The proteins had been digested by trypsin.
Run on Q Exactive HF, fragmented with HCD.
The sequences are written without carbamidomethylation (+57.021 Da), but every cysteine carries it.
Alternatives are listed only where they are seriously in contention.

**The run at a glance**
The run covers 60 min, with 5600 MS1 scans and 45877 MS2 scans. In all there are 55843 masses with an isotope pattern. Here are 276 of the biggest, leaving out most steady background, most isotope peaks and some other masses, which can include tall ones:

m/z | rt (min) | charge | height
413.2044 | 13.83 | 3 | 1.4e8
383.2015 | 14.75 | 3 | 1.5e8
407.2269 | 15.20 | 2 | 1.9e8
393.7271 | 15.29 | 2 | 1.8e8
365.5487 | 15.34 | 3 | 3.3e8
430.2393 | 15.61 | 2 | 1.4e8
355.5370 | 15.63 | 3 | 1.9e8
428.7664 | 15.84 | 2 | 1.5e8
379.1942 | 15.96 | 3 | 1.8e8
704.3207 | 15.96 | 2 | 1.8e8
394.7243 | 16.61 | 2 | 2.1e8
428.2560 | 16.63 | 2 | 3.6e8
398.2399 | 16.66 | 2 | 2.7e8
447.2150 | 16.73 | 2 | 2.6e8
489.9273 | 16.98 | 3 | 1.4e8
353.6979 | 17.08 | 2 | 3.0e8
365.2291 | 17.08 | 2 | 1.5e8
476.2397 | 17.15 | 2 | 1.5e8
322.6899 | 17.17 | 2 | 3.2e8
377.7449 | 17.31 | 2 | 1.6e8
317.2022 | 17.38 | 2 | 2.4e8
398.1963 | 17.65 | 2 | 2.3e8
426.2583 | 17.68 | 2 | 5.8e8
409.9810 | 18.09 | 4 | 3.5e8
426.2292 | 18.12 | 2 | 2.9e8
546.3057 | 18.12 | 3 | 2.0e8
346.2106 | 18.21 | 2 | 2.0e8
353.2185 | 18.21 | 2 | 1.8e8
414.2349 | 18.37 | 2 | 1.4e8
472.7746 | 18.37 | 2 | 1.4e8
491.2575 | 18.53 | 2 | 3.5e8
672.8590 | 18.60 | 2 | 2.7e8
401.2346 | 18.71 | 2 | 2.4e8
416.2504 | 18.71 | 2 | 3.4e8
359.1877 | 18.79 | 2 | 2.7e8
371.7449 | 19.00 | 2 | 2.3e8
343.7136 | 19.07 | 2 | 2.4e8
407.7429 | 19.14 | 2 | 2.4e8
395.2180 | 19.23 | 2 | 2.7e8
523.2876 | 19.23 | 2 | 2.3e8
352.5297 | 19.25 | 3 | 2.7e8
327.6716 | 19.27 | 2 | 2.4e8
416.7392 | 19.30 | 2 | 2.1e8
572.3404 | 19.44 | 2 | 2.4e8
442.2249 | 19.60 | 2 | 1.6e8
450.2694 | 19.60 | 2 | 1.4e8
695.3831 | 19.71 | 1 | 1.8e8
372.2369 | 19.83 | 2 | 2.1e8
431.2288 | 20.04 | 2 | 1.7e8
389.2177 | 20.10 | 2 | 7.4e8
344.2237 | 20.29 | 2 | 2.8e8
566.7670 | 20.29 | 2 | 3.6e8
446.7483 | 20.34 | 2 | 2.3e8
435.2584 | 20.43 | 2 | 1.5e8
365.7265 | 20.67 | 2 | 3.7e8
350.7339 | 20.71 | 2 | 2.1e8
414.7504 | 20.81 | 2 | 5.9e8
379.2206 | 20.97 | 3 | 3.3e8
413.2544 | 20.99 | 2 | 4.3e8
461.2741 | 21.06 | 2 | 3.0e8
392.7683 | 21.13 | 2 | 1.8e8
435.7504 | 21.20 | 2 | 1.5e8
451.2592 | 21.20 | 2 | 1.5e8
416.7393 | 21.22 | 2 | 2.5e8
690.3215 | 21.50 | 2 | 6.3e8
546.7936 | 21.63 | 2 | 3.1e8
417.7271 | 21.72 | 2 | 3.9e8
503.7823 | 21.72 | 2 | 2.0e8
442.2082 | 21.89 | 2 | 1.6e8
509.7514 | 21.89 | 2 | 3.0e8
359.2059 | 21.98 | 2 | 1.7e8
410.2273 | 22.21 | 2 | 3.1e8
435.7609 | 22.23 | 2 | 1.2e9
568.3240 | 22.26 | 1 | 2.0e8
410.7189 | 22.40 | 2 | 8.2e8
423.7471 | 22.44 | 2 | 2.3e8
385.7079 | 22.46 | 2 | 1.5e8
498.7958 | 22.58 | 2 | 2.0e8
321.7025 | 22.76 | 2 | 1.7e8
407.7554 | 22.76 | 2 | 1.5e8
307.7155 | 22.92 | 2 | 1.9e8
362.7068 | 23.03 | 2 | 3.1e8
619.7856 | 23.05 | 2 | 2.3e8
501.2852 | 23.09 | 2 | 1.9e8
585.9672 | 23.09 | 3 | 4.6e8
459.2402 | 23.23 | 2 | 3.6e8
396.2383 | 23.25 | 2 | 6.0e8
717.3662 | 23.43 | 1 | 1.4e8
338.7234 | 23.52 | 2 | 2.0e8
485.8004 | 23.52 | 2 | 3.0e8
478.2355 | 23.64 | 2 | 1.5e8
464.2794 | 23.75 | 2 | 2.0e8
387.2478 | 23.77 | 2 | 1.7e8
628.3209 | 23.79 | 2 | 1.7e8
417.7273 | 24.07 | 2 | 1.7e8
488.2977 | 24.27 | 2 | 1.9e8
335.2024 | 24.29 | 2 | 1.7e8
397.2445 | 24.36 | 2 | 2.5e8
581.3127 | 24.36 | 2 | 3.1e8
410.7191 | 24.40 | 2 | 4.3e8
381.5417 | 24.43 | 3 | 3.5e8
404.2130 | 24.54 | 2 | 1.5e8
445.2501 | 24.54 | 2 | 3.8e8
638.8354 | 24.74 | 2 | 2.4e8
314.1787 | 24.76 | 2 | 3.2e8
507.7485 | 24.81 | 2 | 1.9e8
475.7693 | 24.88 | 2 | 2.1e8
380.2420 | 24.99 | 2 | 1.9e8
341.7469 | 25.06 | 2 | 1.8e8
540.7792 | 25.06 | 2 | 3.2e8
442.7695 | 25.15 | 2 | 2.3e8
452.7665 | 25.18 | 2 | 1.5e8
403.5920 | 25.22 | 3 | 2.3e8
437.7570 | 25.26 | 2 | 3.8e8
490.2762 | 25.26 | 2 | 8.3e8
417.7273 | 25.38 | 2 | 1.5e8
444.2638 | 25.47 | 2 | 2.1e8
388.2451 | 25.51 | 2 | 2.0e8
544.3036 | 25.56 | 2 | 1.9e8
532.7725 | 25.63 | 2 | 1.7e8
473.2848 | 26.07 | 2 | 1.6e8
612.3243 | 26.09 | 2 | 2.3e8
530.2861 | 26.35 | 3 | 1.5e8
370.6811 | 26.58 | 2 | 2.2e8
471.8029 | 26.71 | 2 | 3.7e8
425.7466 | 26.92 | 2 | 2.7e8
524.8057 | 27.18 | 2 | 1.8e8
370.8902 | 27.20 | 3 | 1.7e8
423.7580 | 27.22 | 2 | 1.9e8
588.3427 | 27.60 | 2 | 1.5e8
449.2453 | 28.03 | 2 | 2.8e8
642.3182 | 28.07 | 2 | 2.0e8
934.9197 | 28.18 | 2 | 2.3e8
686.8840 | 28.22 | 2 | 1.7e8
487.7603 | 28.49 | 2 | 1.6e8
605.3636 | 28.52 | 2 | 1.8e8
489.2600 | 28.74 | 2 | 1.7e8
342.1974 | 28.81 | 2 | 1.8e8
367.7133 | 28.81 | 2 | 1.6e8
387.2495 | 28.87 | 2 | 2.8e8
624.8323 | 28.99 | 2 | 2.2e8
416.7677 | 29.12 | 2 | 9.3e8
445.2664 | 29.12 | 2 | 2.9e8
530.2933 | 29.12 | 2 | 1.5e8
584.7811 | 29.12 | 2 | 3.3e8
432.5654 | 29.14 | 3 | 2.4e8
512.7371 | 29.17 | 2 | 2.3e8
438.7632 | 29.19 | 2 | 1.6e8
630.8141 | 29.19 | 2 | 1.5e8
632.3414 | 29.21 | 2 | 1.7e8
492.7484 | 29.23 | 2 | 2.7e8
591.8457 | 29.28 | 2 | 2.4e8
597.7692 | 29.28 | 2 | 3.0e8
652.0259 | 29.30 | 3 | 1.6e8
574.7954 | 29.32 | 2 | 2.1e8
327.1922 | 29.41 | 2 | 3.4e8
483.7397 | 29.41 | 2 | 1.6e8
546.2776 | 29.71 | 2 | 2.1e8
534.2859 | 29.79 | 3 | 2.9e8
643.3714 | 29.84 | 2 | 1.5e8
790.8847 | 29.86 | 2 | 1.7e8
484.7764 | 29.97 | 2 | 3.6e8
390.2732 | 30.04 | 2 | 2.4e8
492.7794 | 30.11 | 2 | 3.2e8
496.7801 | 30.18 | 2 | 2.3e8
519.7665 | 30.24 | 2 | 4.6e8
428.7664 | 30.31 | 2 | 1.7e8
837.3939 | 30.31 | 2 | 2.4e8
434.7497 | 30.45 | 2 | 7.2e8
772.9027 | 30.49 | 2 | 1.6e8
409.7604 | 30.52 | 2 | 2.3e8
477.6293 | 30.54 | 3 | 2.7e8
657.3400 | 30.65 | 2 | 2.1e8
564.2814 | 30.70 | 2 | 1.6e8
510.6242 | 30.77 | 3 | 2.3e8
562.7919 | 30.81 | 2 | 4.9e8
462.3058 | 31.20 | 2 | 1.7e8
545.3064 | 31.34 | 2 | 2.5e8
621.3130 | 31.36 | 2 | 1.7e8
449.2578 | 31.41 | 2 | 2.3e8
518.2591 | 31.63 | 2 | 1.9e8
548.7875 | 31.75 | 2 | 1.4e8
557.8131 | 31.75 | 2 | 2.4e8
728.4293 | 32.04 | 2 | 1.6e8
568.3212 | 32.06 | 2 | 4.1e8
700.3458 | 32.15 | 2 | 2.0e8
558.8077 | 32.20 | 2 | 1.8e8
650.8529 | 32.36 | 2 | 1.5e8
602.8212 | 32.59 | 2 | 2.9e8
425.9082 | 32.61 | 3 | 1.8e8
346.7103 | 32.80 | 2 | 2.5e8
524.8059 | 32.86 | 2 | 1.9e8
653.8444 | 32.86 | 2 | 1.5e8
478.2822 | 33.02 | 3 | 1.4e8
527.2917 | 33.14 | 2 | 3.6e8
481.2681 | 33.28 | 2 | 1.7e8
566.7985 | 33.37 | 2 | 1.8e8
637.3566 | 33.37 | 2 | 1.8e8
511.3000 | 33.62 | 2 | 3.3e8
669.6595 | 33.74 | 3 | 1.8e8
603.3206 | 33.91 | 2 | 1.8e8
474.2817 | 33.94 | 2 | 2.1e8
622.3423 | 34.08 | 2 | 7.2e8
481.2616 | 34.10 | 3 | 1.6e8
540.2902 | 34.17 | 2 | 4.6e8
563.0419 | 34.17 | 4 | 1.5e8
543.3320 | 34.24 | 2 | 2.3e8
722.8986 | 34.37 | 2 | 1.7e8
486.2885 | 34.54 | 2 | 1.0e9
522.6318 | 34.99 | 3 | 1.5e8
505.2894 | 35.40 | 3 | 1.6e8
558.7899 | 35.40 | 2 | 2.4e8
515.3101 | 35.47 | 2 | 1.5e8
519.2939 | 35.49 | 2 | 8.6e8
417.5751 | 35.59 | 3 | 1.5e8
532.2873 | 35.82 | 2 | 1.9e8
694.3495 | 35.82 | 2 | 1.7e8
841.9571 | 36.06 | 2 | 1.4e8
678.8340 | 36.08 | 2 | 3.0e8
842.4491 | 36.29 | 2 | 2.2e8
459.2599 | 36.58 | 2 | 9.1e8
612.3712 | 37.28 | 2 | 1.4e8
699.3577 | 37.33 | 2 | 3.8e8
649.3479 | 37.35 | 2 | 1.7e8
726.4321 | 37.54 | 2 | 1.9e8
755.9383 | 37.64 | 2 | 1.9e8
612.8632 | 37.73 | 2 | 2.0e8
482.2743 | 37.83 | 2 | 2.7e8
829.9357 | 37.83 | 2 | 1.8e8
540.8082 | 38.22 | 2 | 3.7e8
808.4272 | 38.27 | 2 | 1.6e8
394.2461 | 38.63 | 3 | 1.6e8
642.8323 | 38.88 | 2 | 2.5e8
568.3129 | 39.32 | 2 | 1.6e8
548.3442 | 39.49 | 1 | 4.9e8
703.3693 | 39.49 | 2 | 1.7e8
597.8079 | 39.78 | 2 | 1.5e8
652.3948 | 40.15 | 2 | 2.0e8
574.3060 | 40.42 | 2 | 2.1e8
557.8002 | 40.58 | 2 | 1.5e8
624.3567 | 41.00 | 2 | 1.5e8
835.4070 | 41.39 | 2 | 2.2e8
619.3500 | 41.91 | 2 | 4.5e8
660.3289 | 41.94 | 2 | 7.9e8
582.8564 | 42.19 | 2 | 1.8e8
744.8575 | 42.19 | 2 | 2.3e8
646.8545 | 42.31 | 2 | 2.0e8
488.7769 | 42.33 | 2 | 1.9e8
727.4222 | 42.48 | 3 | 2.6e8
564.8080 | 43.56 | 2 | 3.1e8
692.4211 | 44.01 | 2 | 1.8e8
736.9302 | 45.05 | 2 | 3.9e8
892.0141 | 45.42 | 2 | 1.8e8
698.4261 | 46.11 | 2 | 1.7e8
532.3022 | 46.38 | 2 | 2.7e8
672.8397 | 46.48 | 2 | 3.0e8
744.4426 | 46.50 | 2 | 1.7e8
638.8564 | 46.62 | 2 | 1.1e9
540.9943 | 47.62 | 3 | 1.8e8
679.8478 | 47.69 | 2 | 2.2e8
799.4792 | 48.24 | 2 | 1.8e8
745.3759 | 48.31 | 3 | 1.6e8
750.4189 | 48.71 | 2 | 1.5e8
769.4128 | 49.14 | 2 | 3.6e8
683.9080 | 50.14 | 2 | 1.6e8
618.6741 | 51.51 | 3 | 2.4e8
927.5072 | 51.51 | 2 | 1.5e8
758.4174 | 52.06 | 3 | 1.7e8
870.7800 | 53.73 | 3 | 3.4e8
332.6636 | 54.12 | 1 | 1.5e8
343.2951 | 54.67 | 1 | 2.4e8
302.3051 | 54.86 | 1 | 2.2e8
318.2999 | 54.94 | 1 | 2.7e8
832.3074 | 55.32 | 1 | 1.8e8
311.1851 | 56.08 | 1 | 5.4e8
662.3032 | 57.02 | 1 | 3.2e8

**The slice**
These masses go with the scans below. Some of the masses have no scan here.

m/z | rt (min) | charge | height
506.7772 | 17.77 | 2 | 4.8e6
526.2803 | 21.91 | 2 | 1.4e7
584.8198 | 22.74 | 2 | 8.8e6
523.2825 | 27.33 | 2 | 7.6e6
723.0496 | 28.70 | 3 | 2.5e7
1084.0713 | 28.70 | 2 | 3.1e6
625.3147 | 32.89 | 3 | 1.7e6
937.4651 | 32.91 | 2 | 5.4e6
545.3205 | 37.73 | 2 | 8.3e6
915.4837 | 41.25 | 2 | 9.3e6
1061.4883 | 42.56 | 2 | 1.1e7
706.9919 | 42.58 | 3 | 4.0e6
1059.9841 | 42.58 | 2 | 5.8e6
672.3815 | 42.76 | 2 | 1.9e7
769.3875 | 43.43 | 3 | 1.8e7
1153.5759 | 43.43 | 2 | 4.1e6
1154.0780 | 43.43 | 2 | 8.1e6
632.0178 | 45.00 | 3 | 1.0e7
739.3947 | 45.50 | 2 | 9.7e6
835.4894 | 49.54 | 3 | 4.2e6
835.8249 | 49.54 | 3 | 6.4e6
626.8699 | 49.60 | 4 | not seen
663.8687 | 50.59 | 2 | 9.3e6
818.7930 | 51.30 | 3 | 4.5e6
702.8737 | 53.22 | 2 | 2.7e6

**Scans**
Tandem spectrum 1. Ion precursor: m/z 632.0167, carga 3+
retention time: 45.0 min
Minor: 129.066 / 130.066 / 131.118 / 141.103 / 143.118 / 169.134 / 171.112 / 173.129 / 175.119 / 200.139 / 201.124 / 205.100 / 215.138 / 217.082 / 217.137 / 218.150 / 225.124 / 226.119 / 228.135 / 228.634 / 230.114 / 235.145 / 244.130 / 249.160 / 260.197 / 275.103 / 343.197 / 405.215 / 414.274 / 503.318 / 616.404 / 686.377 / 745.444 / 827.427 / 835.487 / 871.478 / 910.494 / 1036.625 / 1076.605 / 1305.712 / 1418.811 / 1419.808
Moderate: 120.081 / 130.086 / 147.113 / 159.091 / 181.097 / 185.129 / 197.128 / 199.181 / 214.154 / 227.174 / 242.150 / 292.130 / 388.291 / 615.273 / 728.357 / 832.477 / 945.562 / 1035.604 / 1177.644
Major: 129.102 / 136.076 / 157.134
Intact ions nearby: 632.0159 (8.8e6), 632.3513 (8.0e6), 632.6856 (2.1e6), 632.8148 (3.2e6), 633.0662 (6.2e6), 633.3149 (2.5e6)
Peptide call: ALYQLQTMLSEIDKIK (very strong)
Interpreted peaks:
129.10 → y1-H2O
130.09 → y1-NH3
136.08 → immonium Y
147.11 → y1
157.13 → a2
173.13 → internal LS-CO
185.13 → b2
201.12 → internal LS
214.15 → internal QL-CO
217.08 → internal SE
230.11 → internal QT
242.15 → internal QL
244.13 → internal DK
260.20 → y2
292.13 → internal YQ
343.20 → internal LQT
388.29 → y3
405.22 → internal LYQ
503.32 → y4
616.40 → y5
745.44 → y6
832.48 → y7
945.56 → y8
1076.61 → y9
1177.64 → y10
1305.71 → y11

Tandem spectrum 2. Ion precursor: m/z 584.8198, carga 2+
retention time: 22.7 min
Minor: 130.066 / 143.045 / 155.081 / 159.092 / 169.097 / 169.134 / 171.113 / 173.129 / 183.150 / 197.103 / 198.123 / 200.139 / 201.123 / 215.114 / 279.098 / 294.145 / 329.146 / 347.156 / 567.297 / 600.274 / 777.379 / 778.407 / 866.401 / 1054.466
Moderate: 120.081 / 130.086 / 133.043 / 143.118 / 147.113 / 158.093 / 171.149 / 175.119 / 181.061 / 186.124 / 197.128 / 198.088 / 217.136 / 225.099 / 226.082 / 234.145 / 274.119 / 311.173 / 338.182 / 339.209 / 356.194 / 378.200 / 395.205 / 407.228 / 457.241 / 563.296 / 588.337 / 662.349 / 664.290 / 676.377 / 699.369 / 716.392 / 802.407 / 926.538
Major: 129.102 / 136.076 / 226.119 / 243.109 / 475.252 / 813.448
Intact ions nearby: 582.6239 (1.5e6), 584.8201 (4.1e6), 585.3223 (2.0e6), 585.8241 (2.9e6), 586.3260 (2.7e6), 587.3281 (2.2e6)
Peptide call: QNLPQLPGSSK (very strong)
Interpreted peaks:
129.10 → y1-H2O
130.09 → y1-NH3
147.11 → y1
155.08 → internal PG
198.12 → internal PQ-CO
215.11 → a2
225.10 → b2-H2O
226.08 → b2-NH3
226.12 → internal PQ
234.15 → y2
243.11 → b2
329.15 → internal PGSS
338.18 → b3-H2O
356.19 → b3
378.20 → y4
407.23 → y8++
457.24 → y5-H2O
475.25 → y5
563.30 → b5-H2O
588.34 → y6
676.38 → b6-H2O
699.37 → y7-NH3
716.39 → y7
813.45 → y8
926.54 → y9

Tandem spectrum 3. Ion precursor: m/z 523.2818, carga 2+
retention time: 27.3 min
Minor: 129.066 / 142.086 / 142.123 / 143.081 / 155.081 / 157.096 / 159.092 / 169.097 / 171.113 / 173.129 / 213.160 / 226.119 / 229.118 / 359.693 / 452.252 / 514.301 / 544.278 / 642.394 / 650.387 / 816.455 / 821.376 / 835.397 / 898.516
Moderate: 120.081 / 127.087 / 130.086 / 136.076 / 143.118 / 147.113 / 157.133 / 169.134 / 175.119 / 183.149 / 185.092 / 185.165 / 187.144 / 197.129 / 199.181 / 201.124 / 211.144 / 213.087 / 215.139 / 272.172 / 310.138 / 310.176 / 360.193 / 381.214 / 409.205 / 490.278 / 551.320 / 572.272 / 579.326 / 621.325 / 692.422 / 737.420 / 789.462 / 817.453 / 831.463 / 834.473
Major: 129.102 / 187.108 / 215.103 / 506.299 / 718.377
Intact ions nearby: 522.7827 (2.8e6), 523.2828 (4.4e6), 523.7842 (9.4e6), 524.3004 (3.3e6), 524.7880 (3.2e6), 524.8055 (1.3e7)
Peptide call: DVLPDPVYK (very strong)
Interpreted peaks:
129.10 → y1-H2O
130.09 → y1-NH3
136.08 → immonium Y
147.11 → y1
169.13 → internal PV-CO
183.15 → internal LP-CO
185.09 → internal PD-CO
185.17 → internal VL-CO
187.11 → a2
197.13 → internal PV
211.14 → internal LP
213.09 → internal PD
213.16 → internal VL
215.10 → b2
310.14 → internal PDP
310.18 → y2
359.69 → y6++
360.19 → internal PVY
506.30 → y4
572.27 → internal PDPVY
621.33 → y5
718.38 → y6
831.46 → y7

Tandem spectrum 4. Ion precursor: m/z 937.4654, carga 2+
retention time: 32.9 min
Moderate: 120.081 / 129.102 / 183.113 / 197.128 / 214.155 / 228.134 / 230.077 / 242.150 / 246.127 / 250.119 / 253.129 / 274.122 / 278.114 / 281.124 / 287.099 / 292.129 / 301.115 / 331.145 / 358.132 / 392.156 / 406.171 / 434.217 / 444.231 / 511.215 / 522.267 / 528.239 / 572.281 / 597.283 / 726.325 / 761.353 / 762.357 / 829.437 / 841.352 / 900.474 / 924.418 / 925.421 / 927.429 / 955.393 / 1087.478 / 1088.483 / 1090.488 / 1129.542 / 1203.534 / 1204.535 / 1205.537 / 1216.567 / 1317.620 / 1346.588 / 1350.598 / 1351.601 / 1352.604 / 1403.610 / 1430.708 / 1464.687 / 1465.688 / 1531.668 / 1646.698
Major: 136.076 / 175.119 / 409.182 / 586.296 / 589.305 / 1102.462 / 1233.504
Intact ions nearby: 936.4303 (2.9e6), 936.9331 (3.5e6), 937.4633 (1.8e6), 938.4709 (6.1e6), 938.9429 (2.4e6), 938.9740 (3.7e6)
Peptide call: CIGILTSGGDAPGMNAAIR (very strong)
Interpreted peaks:
175.12 → y1
246.13 → a2
274.12 → b2
331.15 → b3
444.23 → b4
829.44 → y8
900.47 → y9
1129.54 → y12
1216.57 → y13
1317.62 → y14
1430.71 → y15

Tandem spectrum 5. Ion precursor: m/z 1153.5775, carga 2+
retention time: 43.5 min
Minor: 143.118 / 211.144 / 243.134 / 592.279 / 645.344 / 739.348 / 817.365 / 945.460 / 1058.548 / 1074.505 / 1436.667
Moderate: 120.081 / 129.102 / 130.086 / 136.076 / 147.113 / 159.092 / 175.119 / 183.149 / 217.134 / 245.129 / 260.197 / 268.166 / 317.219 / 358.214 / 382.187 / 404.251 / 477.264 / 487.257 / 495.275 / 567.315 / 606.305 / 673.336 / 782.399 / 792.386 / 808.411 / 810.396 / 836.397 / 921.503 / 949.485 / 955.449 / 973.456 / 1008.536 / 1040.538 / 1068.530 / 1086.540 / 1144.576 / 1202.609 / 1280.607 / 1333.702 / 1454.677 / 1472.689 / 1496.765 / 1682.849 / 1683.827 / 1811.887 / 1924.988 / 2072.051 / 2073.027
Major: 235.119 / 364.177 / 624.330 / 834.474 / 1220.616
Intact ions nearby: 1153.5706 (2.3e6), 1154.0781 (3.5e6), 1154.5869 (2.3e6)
Peptide call: HPFLEWYIPDSSPLGYSGLK (very strong)
Interpreted peaks:
120.08 → immonium F
129.10 → y1-H2O
130.09 → y1-NH3
136.08 → immonium Y
147.11 → y1
159.09 → immonium W
183.15 → internal IP-CO
211.14 → internal IP
217.13 → internal PF-CO
235.12 → b2
243.13 → internal LE
245.13 → internal PF
260.20 → y2
268.17 → internal PLG
317.22 → y3
358.21 → internal PFL
364.18 → b3-H2O
382.19 → b3
404.25 → y4
477.26 → b4-H2O
487.26 → internal PFLE
495.28 → b4
567.32 → y5
592.28 → internal LEWY
606.31 → b5-H2O
624.33 → y6
673.34 → internal PFLEW
782.40 → a6
792.39 → b6-H2O
810.40 → b6
834.47 → y8
836.40 → internal PFLEWY
921.50 → y9
945.46 → a7
955.45 → b7-H2O
973.46 → b7
1008.54 → y10
1058.55 → a8
1068.53 → b8-H2O
1086.54 → b8
1144.58 → prec-H2O++
1202.61 → y12-H2O
1220.62 → y12
1280.61 → b10-H2O
1333.70 → y13
1454.68 → b12-H2O
1472.69 → b12
1496.77 → y14
1811.89 → y16
1924.99 → y17
2072.05 → y18

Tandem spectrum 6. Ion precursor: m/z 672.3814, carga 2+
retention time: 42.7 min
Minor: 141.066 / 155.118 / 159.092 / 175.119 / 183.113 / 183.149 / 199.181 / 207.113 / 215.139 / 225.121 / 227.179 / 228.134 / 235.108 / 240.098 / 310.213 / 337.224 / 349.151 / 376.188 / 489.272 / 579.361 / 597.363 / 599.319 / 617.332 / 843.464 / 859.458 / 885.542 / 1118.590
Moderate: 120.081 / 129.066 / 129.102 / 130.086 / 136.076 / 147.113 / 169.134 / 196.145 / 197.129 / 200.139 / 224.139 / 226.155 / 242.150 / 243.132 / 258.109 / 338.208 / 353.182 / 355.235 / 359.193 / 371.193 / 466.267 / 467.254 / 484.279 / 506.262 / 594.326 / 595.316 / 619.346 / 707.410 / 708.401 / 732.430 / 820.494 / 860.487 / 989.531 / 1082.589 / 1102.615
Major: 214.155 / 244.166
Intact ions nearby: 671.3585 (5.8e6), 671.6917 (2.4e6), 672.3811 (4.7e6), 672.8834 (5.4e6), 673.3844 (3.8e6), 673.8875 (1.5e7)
Peptide call: QLLEQLLFDPK (very strong)
Interpreted peaks:
120.08 → immonium F
129.10 → y1-H2O
130.09 → y1-NH3
147.11 → y1
214.16 → a2
215.14 → internal LE-CO
224.14 → b2-H2O
225.12 → b2-NH3
226.16 → y2-H2O
240.10 → internal EQ-H2O
242.15 → b2
243.13 → internal LE
244.17 → y2
258.11 → internal EQ
337.22 → b3-H2O
338.21 → b3-NH3
353.18 → internal LEQ-H2O
355.24 → b3
359.19 → y3
371.19 → internal LEQ
376.19 → internal LFD
466.27 → b4-H2O
467.25 → b4-NH3
484.28 → b4
489.27 → internal LLFD
506.26 → y4
594.33 → b5-H2O
619.35 → y5
707.41 → b6-H2O
708.40 → b6-NH3
732.43 → y6
820.49 → b7-H2O
843.46 → y7-NH3
860.49 → y7
989.53 → y8
1082.59 → b9-H2O
1102.62 → y9

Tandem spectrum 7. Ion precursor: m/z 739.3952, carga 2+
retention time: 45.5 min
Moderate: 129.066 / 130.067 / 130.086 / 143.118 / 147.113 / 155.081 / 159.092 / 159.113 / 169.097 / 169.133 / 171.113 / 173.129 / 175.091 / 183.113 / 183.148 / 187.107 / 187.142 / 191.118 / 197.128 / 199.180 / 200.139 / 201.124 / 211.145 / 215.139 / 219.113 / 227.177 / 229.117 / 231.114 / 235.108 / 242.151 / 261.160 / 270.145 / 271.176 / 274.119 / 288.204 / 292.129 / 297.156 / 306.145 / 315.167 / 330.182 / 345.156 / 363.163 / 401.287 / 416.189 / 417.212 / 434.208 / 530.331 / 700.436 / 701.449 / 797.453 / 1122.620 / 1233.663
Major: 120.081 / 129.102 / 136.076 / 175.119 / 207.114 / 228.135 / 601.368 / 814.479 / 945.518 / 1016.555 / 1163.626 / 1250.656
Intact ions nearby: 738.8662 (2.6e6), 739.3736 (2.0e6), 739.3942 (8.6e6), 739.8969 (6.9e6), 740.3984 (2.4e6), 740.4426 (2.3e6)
Peptide call: GAVSFAMNVAEILR (very strong)
Interpreted peaks:
120.08 → immonium F
129.07 → b2
143.12 → internal AV-CO
159.11 → internal VS-CO
169.10 → internal VS-H2O
171.11 → internal AV
175.12 → y1
187.11 → internal VS
191.12 → internal FA-CO
199.18 → internal IL-CO
200.14 → a3
207.11 → internal SF-CO
219.11 → internal FA
227.18 → internal IL
228.14 → b3
235.11 → internal SF
271.18 → y2-NH3
288.20 → y2
297.16 → b4-H2O
306.15 → internal SFA
315.17 → b4
401.29 → y3
530.33 → y4
601.37 → y5
700.44 → y6
797.45 → y7-NH3
814.48 → y7
945.52 → y8
1016.56 → y9
1163.63 → y10
1250.66 → y11

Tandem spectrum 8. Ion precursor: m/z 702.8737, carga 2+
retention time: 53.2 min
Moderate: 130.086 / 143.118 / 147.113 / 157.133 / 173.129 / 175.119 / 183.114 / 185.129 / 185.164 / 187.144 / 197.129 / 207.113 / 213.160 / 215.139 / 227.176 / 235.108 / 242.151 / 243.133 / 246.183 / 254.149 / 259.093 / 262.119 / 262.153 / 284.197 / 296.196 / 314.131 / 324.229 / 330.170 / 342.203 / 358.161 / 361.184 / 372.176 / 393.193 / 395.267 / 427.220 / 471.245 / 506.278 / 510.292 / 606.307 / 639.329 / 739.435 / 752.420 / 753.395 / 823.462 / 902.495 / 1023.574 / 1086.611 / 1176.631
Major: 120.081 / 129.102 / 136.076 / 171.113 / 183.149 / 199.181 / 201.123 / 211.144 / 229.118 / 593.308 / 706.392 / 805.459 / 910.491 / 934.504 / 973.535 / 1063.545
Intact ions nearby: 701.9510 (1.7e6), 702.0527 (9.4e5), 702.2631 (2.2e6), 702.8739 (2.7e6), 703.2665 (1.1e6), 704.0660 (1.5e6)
Peptide call: DLLEEVLSLMSR (very strong)
Interpreted peaks:
175.12 → y1
201.12 → a2
229.12 → b2
262.15 → y2
342.20 → b3
358.16 → internal EEV
372.18 → internal LEE
393.19 → y3
471.25 → b4
506.28 → y4
593.31 → y5
706.39 → y6
805.46 → y7
934.50 → y8
1063.55 → y9
1176.63 → y10

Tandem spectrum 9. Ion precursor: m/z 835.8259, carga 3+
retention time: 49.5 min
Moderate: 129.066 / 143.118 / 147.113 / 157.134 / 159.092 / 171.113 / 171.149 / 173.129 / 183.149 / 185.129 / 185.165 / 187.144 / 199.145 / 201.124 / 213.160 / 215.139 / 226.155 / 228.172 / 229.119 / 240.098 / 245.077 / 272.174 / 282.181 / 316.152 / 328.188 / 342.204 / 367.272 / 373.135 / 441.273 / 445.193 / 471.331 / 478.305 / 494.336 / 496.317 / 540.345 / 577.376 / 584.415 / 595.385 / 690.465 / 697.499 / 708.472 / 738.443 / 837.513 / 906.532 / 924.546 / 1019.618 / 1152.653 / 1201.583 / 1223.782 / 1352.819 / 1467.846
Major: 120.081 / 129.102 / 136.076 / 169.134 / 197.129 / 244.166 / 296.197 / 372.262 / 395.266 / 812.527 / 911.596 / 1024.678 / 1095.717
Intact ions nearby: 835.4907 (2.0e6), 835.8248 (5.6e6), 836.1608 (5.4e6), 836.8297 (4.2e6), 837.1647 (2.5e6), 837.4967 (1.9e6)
Peptide call: VPVVVTLESLDEQALVDILVKPK selected as M+1 (strong); else PVVVVTLESLDEQALVDILVKPK selected as M+1 (very weak)
The order of two neighbouring residues is in doubt.
Interpreted peaks, assuming the first:
129.10 → y1-H2O
147.11 → y1
157.13 → internal AL-CO
169.13 → a2
171.15 → internal VV-CO
173.13 → internal VT-CO
185.13 → internal AL
185.17 → internal LV-CO
187.14 → internal TL-CO
197.13 → b2
199.15 → internal VV
201.12 → internal VT
213.16 → internal LV
215.14 → internal TL
226.16 → y2-H2O
228.17 → internal VK
229.12 → internal LD
244.17 → y2
245.08 → internal DE
296.20 → b3
316.15 → internal SLD
328.19 → internal LVD
342.20 → internal DIL
367.27 → a4
372.26 → y3
373.14 → internal DEQ
395.27 → b4
441.27 → internal LVDI
445.19 → internal ESLD
471.33 → y4
494.34 → b5
496.32 → internal PVVVT
577.38 → b6-H2O
584.42 → y5
595.39 → b6
690.47 → b7-H2O
697.50 → y6
708.47 → b7
812.53 → y7
837.51 → b8
906.53 → b9-H2O
911.60 → y8
924.55 → b9
1019.62 → b10-H2O
1024.68 → y9
1095.72 → y10
1152.65 → b11
1223.78 → y11
1352.82 → y12
1467.85 → y13

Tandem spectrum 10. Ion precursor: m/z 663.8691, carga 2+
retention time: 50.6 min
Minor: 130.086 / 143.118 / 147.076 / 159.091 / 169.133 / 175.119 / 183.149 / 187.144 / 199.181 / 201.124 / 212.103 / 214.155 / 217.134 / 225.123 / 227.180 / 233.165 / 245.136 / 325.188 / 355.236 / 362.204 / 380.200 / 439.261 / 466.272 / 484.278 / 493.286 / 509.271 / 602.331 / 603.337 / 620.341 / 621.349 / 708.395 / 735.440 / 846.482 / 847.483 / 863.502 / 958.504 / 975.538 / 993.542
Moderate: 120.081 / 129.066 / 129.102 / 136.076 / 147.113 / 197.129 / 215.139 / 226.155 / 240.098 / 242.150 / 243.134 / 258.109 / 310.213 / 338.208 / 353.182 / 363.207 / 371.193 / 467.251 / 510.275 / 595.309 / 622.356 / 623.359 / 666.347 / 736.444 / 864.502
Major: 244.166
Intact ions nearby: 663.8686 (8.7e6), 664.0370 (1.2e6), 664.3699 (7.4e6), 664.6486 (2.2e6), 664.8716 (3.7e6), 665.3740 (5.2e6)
Against scan 6, the neutral mass is about 17.02 Da lighter. Shared peaks include scan 6's y1 and y2. Shifted by that mass: scan 6's b2 to 225.12, b3 to 338.21, b4 to 467.25.
Peptide call: [-17.0265]-QLLEQLLFDPK (very strong)
Interpreted peaks:
120.08 → immonium F
129.10 → y1-H2O
130.09 → y1-NH3
147.11 → y1
197.13 → a2
214.16 → internal QL-CO
215.14 → internal LE-CO
225.12 → b2
226.16 → y2-H2O
240.10 → internal EQ-H2O
242.15 → internal QL
243.13 → internal LE
244.17 → y2
258.11 → internal EQ
310.21 → a3
338.21 → b3
353.18 → internal LEQ-H2O
355.24 → internal QLL
371.19 → internal LEQ
467.25 → b4
484.28 → internal LLEQ
595.31 → b5
708.40 → b6

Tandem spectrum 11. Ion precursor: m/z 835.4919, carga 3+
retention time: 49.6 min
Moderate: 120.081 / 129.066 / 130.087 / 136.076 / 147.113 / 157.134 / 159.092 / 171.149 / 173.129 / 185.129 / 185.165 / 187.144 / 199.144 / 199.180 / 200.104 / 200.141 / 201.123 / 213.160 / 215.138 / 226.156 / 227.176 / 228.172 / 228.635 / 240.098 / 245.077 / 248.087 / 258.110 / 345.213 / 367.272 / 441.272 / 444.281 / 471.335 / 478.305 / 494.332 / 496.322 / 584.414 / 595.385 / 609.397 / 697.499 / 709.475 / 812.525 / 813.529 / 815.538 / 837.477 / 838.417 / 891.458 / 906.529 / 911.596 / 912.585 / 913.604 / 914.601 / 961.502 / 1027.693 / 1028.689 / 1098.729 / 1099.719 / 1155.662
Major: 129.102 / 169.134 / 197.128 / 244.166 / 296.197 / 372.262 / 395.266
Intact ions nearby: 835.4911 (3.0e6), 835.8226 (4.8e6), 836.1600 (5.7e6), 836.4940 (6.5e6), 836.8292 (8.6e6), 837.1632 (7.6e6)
Peptide call: VPVVVTLESLDEQALVDILVKPK (very strong)
Interpreted peaks:
129.10 → y1-H2O
130.09 → y1-NH3
147.11 → y1
157.13 → internal AL-CO
169.13 → a2
171.15 → internal VV-CO
173.13 → internal VT-CO
185.13 → internal AL
185.17 → internal LV-CO
187.14 → internal TL-CO
197.13 → b2
199.14 → internal VV
199.18 → internal IL-CO
200.10 → internal QA
201.12 → internal VT
213.16 → internal LV
215.14 → internal TL
226.16 → y2-H2O
227.18 → internal IL
228.17 → internal VK
240.10 → internal EQ-H2O
244.17 → y2
245.08 → internal DE
258.11 → internal EQ
296.20 → b3
367.27 → a4
372.26 → y3
395.27 → b4
441.27 → internal LVDI
471.34 → y4
494.33 → b5
584.41 → y5
595.39 → b6
609.40 → internal PVVVTL
697.50 → y6
812.53 → y7
906.53 → b9-H2O
911.60 → y8

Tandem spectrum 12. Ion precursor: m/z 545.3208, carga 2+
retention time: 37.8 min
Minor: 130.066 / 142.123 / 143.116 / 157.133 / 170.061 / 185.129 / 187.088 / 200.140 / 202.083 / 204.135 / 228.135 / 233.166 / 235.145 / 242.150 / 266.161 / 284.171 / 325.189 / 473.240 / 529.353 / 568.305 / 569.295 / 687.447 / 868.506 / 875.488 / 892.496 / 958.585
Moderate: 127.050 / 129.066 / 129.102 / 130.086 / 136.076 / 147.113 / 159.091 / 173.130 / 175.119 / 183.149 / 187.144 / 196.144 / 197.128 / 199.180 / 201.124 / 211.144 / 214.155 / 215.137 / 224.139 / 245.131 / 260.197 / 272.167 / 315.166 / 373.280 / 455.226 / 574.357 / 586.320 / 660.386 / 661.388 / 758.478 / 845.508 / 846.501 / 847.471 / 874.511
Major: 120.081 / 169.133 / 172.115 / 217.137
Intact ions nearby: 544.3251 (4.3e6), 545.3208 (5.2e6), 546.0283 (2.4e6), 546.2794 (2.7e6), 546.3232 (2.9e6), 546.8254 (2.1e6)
Peptide call: MLSALSNILK (very strong)
Interpreted peaks:
129.10 → y1-H2O
130.09 → y1-NH3
147.11 → y1
217.14 → a2
245.13 → b2
260.20 → y2
315.17 → internal LSN
373.28 → y3
574.36 → y5
687.45 → y6
758.48 → y7
845.51 → y8
958.59 → y9

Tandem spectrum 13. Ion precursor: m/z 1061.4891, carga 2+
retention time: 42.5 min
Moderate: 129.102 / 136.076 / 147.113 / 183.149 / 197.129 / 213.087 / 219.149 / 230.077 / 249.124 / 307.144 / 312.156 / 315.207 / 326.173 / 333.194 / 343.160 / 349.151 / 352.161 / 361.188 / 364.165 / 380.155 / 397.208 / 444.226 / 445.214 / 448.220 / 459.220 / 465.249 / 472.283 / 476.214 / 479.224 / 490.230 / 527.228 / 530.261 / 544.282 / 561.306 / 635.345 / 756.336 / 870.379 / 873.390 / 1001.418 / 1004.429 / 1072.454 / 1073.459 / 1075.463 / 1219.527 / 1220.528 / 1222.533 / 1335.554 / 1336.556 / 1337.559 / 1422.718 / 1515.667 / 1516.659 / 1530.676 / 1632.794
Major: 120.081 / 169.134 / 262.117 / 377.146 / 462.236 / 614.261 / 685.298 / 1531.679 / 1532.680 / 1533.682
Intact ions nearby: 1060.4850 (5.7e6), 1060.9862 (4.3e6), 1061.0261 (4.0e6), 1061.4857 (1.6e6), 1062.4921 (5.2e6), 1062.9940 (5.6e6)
Peptide call: LDGGFVPVDFAMNAASYGCK selected as M+3 (very strong)
Interpreted peaks:
120.08 → immonium F
129.10 → y1-H2O
136.08 → immonium Y
147.11 → y1
230.08 → internal DGG
262.12 → internal GGF
307.14 → y2
312.16 → internal PVD
343.16 → b4
361.19 → internal GGFV
364.17 → y3
377.15 → internal DGGF
462.24 → a5
490.23 → b5
527.23 → y4
530.26 → internal PVDFA
614.26 → y5
685.30 → y6
756.34 → y7
870.38 → y8
1001.42 → y9
1072.45 → y10
1073.46 → y10 isotope
1219.53 → y11
1220.53 → y11 isotope
1530.68 → y14
1531.68 → y14 isotope
1532.68 → y14 2nd isotope
1533.68 → y14 3rd isotope

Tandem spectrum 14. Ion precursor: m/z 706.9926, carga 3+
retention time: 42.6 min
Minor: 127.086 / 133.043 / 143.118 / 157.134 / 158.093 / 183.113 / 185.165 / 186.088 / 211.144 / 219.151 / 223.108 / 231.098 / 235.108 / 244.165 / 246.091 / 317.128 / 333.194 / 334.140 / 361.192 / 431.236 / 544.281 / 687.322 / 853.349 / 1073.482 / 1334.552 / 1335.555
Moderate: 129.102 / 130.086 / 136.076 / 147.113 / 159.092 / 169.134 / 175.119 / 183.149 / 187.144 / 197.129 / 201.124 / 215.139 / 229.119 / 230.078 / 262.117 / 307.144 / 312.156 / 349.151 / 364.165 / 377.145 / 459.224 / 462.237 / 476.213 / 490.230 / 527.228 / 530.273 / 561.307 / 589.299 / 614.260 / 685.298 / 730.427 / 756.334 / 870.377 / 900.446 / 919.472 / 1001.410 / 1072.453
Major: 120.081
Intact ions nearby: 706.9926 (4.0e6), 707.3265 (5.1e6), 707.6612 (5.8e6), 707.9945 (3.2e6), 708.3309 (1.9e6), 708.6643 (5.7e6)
Peptide call: LDGGFVPVDFAMNAASYGCK (very strong)
Interpreted peaks:
120.08 → immonium F
129.10 → y1-H2O
130.09 → y1-NH3
133.04 → immonium C(cam)
136.08 → immonium Y
147.11 → y1
158.09 → internal NA-CO
169.13 → internal VP-CO
186.09 → internal NA
197.13 → internal VP
201.12 → a2
229.12 → b2
230.08 → internal DGG
246.09 → internal MN
262.12 → internal GGF
307.14 → y2
312.16 → internal PVD
317.13 → internal AMN
334.14 → internal DFA
364.17 → y3
377.15 → internal DGGF
459.22 → internal PVDF
462.24 → a5
490.23 → b5
527.23 → y4
561.31 → a6
589.30 → b6
614.26 → y5
685.30 → y6
756.33 → y7
853.35 → y8-NH3
870.38 → y8
900.45 → b9
1001.41 → y9
1072.45 → y10
1334.55 → y12
1335.56 → y12 isotope

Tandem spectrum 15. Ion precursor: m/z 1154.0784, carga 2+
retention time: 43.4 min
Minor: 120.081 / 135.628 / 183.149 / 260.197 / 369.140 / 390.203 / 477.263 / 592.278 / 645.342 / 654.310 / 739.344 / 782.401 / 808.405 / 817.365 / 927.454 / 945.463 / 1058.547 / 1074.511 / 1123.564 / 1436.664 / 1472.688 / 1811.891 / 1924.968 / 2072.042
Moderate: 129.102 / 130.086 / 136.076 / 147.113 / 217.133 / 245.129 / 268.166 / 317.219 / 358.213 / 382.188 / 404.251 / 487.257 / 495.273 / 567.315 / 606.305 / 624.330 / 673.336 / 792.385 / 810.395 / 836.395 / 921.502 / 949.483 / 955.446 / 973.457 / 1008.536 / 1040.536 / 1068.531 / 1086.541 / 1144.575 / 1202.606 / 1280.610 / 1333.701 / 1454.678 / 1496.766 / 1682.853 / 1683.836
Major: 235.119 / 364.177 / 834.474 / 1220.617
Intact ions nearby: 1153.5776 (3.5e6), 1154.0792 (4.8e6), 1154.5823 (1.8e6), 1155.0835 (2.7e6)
Peptide call: HPFLEWYIPDSSPLGYSGLK selected as M+1 (very strong)
Interpreted peaks:
120.08 → immonium F
129.10 → y1-H2O
130.09 → y1-NH3
136.08 → immonium Y
147.11 → y1
217.13 → internal PF-CO
235.12 → b2
245.13 → internal PF
260.20 → y2
268.17 → internal PLG
317.22 → y3
358.21 → internal PFL
364.18 → b3-H2O
382.19 → b3
390.20 → internal FLE
404.25 → y4
477.26 → b4-H2O
487.26 → internal PFLE
495.27 → b4
567.32 → y5
592.28 → internal LEWY
606.31 → b5-H2O
624.33 → y6
673.34 → internal PFLEW
782.40 → a6
792.39 → b6-H2O
810.40 → b6
834.47 → y8
836.40 → internal PFLEWY
921.50 → y9
945.46 → a7
955.45 → b7-H2O
973.46 → b7
1008.54 → y10
1058.55 → a8
1068.53 → b8-H2O
1086.54 → b8
1123.56 → y11
1144.58 → prec-H2O++
1202.61 → y12-H2O
1220.62 → y12
1280.61 → b10-H2O
1333.70 → y13
1454.68 → b12-H2O
1472.69 → b12
1496.77 → y14
1811.89 → y16
1924.97 → y17
2072.04 → y18

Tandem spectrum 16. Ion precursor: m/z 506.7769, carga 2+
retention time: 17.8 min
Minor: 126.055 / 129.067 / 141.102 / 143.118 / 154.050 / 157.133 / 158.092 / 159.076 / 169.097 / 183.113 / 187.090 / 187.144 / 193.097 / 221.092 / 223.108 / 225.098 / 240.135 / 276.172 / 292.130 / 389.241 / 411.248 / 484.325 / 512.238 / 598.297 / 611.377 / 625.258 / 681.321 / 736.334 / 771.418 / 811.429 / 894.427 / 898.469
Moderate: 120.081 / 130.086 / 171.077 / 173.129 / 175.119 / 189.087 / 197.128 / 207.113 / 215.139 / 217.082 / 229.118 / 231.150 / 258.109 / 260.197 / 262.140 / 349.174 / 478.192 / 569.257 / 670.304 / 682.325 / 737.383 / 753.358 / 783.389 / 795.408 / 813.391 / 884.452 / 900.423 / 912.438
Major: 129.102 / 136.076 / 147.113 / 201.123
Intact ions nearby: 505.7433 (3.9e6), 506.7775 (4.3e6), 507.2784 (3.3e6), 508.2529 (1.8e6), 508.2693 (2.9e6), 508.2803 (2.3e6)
Peptide call: KFGYQEIK (very strong)
Interpreted peaks:
120.08 → immonium F
129.10 → y1-H2O
130.09 → y1-NH3
136.08 → immonium Y
147.11 → y1
260.20 → y2
276.17 → b2
389.24 → y3
478.19 → internal GYQE
736.33 → b6-NH3
737.38 → y6
753.36 → b6
884.45 → y7

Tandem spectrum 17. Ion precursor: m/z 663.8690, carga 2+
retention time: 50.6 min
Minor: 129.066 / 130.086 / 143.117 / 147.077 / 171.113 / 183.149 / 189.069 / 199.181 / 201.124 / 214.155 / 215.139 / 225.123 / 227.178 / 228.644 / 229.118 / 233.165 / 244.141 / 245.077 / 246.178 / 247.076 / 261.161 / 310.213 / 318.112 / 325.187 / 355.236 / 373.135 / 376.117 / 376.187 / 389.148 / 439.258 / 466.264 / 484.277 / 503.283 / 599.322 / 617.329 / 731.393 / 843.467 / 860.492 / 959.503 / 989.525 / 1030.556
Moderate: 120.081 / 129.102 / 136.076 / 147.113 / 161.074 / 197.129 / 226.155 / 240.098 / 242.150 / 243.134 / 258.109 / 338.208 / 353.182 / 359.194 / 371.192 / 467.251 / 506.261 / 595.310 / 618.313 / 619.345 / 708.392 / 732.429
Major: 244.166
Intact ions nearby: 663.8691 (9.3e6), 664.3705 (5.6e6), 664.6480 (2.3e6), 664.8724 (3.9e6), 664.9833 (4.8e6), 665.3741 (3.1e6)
The same precursor as scan 10 and at about the same time. The peaks in common include scan 10's b2, b3, b4, b5, b6, y1 and y2.
Peptide call: [-17.0265]-QLLEQLLFDPK (very strong)
Interpreted peaks:
120.08 → immonium F
129.10 → y1-H2O
130.09 → y1-NH3
147.11 → y1
197.13 → a2
214.16 → internal QL-CO
215.14 → internal LE-CO
225.12 → b2
226.16 → y2-H2O
233.17 → internal LF-CO
240.10 → internal EQ-H2O
242.15 → internal QL
243.13 → internal LE
244.17 → y2
258.11 → internal EQ
261.16 → internal LF
310.21 → a3
338.21 → b3
353.18 → internal LEQ-H2O
355.24 → internal QLL
359.19 → y3
371.19 → internal LEQ
376.19 → internal LFD
439.26 → a4
467.25 → b4
484.28 → internal LLEQ
506.26 → y4
595.31 → b5
619.35 → y5
708.39 → b6
732.43 → y6
843.47 → y7-NH3
860.49 → y7
989.53 → y8

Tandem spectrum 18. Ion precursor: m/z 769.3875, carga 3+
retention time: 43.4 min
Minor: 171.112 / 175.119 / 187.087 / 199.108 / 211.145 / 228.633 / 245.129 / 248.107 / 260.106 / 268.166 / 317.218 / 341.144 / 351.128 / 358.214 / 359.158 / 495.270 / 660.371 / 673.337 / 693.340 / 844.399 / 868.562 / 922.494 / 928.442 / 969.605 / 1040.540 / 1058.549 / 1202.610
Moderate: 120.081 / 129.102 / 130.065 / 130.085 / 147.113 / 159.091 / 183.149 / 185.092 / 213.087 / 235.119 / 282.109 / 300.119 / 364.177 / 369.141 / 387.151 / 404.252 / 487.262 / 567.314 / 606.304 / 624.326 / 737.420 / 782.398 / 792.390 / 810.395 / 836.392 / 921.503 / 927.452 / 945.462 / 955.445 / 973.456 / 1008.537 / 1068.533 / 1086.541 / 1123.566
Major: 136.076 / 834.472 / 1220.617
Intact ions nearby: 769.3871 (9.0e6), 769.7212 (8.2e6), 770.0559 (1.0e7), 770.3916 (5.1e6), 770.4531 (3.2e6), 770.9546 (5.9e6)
Same neutral mass as scan 5, at another charge and at about the same time. Recurring here: scan 5's y1, y3, y4, y5, y8, y9, y10 and y12.
Peptide call: HPFLEWYIPDSSPLGYSGLK (very strong)
Interpreted peaks:
120.08 → immonium F
129.10 → y1-H2O
130.09 → y1-NH3
136.08 → immonium Y
147.11 → y1
159.09 → immonium W
171.11 → internal LG
183.15 → internal IP-CO
185.09 → internal SP
211.15 → internal IP
213.09 → internal PD
235.12 → b2
245.13 → internal PF
268.17 → internal PLG
282.11 → internal PDS-H2O
300.12 → internal PDS
317.22 → y3
358.21 → internal PFL
364.18 → b3-H2O
387.15 → internal PDSS
404.25 → y4
495.27 → b4
567.31 → y5
606.30 → b5-H2O
673.34 → internal PFLEW
737.42 → y7
782.40 → a6
792.39 → b6-H2O
810.40 → b6
834.47 → y8
921.50 → y9
945.46 → a7
955.45 → b7-H2O
973.46 → b7
1008.54 → y10
1058.55 → a8
1068.53 → b8-H2O
1086.54 → b8
1123.57 → y11
1202.61 → y12-H2O
1220.62 → y12

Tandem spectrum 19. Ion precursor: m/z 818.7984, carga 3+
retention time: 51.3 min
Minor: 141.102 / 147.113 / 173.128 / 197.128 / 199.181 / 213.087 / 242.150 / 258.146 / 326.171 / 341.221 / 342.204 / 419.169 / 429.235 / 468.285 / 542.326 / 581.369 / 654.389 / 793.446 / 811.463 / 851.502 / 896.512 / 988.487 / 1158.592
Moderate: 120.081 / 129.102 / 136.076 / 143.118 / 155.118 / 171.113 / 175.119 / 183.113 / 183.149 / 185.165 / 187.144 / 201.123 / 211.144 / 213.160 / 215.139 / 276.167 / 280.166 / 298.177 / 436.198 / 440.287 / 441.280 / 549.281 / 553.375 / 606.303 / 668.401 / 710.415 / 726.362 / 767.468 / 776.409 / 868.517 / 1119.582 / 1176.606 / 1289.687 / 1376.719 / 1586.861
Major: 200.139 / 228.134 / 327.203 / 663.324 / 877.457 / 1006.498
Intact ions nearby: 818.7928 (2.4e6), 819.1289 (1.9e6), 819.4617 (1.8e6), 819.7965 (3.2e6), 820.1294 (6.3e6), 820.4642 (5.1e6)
Peptide call: NIVLLDVTPLSLGIETLGGICTR (strong)
Interpreted peaks:
143.12 → internal LG-CO
171.11 → internal LG
173.13 → internal VT-CO
175.12 → y1
183.11 → internal VT-H2O
183.15 → internal PL-CO
185.17 → internal IV-CO
187.14 → internal TL-CO
197.13 → internal TL-H2O
200.14 → a2
201.12 → internal VT
211.14 → internal PL
213.16 → internal IV
215.14 → internal TL
228.13 → b2
258.15 → internal SLG
276.17 → y2
280.17 → internal VTP-H2O
298.18 → internal VTP
327.20 → b3
341.22 → internal LGGI
342.20 → internal LLD
419.17 → y3-NH3
429.24 → internal LDVT
436.20 → y3
440.29 → b4
468.29 → internal PLSLG
549.28 → y4
553.38 → b5
581.37 → internal PLSLGI
606.30 → y5
663.32 → y6
668.40 → b6
767.47 → b7
776.41 → y7
868.52 → b8
877.46 → y8
988.49 → y9-H2O
1006.50 → y9
1119.58 → y10
1158.59 → y11-H2O
1176.61 → y11
1289.69 → y12
1376.72 → y13
1586.86 → y15

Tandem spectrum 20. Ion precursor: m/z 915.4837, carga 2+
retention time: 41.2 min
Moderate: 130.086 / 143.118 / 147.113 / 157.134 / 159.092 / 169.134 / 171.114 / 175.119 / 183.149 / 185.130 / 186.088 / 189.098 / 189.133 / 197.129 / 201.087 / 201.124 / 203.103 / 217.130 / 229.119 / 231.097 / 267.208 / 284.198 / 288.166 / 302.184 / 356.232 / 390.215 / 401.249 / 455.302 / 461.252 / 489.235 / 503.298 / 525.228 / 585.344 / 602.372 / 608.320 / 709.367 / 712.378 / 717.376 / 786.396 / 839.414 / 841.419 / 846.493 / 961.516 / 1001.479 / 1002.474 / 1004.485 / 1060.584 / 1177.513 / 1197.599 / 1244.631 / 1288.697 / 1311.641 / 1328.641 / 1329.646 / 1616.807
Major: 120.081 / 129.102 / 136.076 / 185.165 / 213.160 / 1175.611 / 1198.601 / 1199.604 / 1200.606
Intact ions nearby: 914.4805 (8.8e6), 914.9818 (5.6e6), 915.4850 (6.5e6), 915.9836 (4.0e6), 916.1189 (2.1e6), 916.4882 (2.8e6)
Peptide call: LAENNIDVDMIVQSIR (strong)
Interpreted peaks:
157.13 → a2
175.12 → y1
185.13 → b2
503.30 → y4
525.23 → b5-NH3
585.34 → y5-NH3
602.37 → y5
846.49 → y7
961.52 → y8
1060.58 → y9
1175.61 → y10
1288.70 → y11

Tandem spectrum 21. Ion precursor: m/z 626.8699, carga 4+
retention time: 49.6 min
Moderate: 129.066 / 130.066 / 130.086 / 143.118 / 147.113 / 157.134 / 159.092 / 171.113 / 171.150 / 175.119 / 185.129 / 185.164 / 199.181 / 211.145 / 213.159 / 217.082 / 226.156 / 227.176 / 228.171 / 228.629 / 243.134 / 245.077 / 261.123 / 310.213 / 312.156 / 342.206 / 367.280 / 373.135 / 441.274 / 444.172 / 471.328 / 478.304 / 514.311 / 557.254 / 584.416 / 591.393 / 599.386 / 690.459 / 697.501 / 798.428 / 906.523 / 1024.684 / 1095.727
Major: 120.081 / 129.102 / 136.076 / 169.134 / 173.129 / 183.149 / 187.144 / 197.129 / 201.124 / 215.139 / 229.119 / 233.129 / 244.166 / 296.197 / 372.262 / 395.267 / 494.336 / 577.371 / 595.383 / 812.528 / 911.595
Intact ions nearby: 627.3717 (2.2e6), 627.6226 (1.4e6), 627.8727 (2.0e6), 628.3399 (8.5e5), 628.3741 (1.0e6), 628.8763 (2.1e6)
The same neutral mass as scan 11, at another charge and at about the same time. Recurring here: that scan's y1, y2, y3, y4, y5, y6, y7 and y8.
Peptide call: VPVVVTLESLDEQALVDILVKPK (very strong)
Interpreted peaks:
129.10 → y1-H2O
130.09 → y1-NH3
147.11 → y1
169.13 → a2
197.13 → b2
226.16 → y2-H2O
244.17 → y2
296.20 → b3
342.21 → internal DIL
372.26 → y3
373.14 → internal DEQ
395.27 → b4
441.27 → internal LVDI
444.17 → internal DEQA
471.33 → y4
494.34 → b5
577.37 → b6-H2O
584.42 → y5
595.38 → b6
690.46 → b7-H2O
697.50 → y6
812.53 → y7
911.60 → y8
1024.68 → y9
1095.73 → y10

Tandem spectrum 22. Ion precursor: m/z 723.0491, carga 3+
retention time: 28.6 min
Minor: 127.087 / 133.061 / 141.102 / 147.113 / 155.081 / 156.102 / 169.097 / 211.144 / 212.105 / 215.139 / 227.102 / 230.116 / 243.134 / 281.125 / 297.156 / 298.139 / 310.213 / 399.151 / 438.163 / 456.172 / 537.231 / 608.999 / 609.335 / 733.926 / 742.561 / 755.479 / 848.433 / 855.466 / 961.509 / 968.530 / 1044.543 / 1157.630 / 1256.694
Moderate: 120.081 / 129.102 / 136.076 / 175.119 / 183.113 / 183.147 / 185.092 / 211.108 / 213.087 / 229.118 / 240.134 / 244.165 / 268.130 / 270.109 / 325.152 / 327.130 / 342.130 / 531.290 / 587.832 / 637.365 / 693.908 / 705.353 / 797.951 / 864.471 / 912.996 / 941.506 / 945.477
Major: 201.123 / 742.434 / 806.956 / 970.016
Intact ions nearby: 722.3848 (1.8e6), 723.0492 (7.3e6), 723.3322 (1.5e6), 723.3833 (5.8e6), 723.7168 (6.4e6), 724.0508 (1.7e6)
Peptide call: EVGGPDEPIVLVTRPSTSGTR (very strong)
Interpreted peaks:
127.09 → internal GP-CO
155.08 → internal GP
175.12 → y1
185.09 → internal PS
201.12 → a2
211.11 → b2-H2O
211.14 → internal PI
212.11 → internal GGP
213.09 → internal PD
227.10 → internal EP
229.12 → b2
268.13 → b3-H2O
270.11 → internal GPD
310.21 → internal PIV
325.15 → b4-H2O
327.13 → internal GGPD
342.13 → internal PDE
399.15 → internal GPDE
531.29 → y10++
537.23 → b6-H2O
587.83 → y11++
637.37 → y12++
693.91 → y13++
705.35 → y7
733.93 → y14-NH3++
742.43 → y14++
797.95 → y15-H2O++
806.96 → y15++
855.47 → y16-H2O++
864.47 → y16++
913.00 → y17++
941.51 → y18++
945.48 → y9-NH3
961.51 → y19-NH3++
970.02 → y19++
1044.54 → y10-NH3
1157.63 → y11-NH3
1256.69 → y12-NH3

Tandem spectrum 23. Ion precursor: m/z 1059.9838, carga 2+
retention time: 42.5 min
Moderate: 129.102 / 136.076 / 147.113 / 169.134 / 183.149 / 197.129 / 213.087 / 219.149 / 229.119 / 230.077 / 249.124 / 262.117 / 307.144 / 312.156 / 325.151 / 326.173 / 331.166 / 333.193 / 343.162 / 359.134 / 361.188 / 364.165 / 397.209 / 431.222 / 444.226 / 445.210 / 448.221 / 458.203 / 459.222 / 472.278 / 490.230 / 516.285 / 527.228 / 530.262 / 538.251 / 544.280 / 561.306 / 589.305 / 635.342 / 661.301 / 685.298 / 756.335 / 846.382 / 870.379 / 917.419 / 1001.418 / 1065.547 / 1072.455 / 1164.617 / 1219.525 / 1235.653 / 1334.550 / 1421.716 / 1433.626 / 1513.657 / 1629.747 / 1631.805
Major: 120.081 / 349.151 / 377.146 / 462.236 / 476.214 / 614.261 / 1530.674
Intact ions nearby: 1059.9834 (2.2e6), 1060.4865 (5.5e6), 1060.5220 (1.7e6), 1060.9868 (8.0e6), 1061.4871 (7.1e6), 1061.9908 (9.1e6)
Same neutral mass as scan 14, at another charge and at about the same time. The peaks in common include that scan's y4, y5, y6, y7, y8, y9, y10 and y12.
Peptide call: LDGGFVPVDFAMNAASYGCK (very strong)
Interpreted peaks:
120.08 → immonium F
129.10 → y1-H2O
136.08 → immonium Y
147.11 → y1
169.13 → internal VP-CO
197.13 → internal VP
229.12 → b2
230.08 → internal DGG
262.12 → internal GGF
307.14 → y2
312.16 → internal PVD
325.15 → b4-H2O
343.16 → b4
361.19 → internal GGFV
364.17 → y3
377.15 → internal DGGF
459.22 → internal PVDF
462.24 → a5
490.23 → b5
527.23 → y4
530.26 → internal PVDFA
561.31 → a6
589.31 → b6
614.26 → y5
661.30 → internal PVDFAM
685.30 → y6
756.34 → y7
870.38 → y8
917.42 → y17++
1001.42 → y9
1072.46 → y10
1219.53 → y11
1334.55 → y12
1433.63 → y13
1513.66 → y14-NH3
1530.67 → y14
1629.75 → y15

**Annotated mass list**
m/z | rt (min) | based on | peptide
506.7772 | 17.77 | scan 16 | KFGYQEIK
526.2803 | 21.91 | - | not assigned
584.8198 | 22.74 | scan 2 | QNLPQLPGSSK
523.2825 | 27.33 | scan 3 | DVLPDPVYK
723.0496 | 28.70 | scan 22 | EVGGPDEPIVLVTRPSTSGTR
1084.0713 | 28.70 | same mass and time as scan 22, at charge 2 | EVGGPDEPIVLVTRPSTSGTR
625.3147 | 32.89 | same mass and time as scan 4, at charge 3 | CIGILTSGGDAPGMNAAIR
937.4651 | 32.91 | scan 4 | CIGILTSGGDAPGMNAAIR
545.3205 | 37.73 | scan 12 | MLSALSNILK
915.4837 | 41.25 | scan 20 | LAENNIDVDMIVQSIR
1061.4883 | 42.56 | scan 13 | LDGGFVPVDFAMNAASYGCK selected as M+3
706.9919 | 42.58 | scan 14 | LDGGFVPVDFAMNAASYGCK
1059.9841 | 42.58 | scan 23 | LDGGFVPVDFAMNAASYGCK
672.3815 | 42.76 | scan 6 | QLLEQLLFDPK
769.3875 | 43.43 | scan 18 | HPFLEWYIPDSSPLGYSGLK
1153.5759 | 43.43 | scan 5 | HPFLEWYIPDSSPLGYSGLK
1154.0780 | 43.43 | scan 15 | HPFLEWYIPDSSPLGYSGLK selected as M+1
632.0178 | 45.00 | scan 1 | ALYQLQTMLSEIDKIK
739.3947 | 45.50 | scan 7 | GAVSFAMNVAEILR
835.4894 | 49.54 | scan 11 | VPVVVTLESLDEQALVDILVKPK
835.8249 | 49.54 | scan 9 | VPVVVTLESLDEQALVDILVKPK selected as M+1
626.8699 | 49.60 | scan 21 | VPVVVTLESLDEQALVDILVKPK
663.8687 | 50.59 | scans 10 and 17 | [-17.0265]-QLLEQLLFDPK
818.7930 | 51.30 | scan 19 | NIVLLDVTPLSLGIETLGGICTR
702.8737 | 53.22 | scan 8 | DLLEEVLSLMSR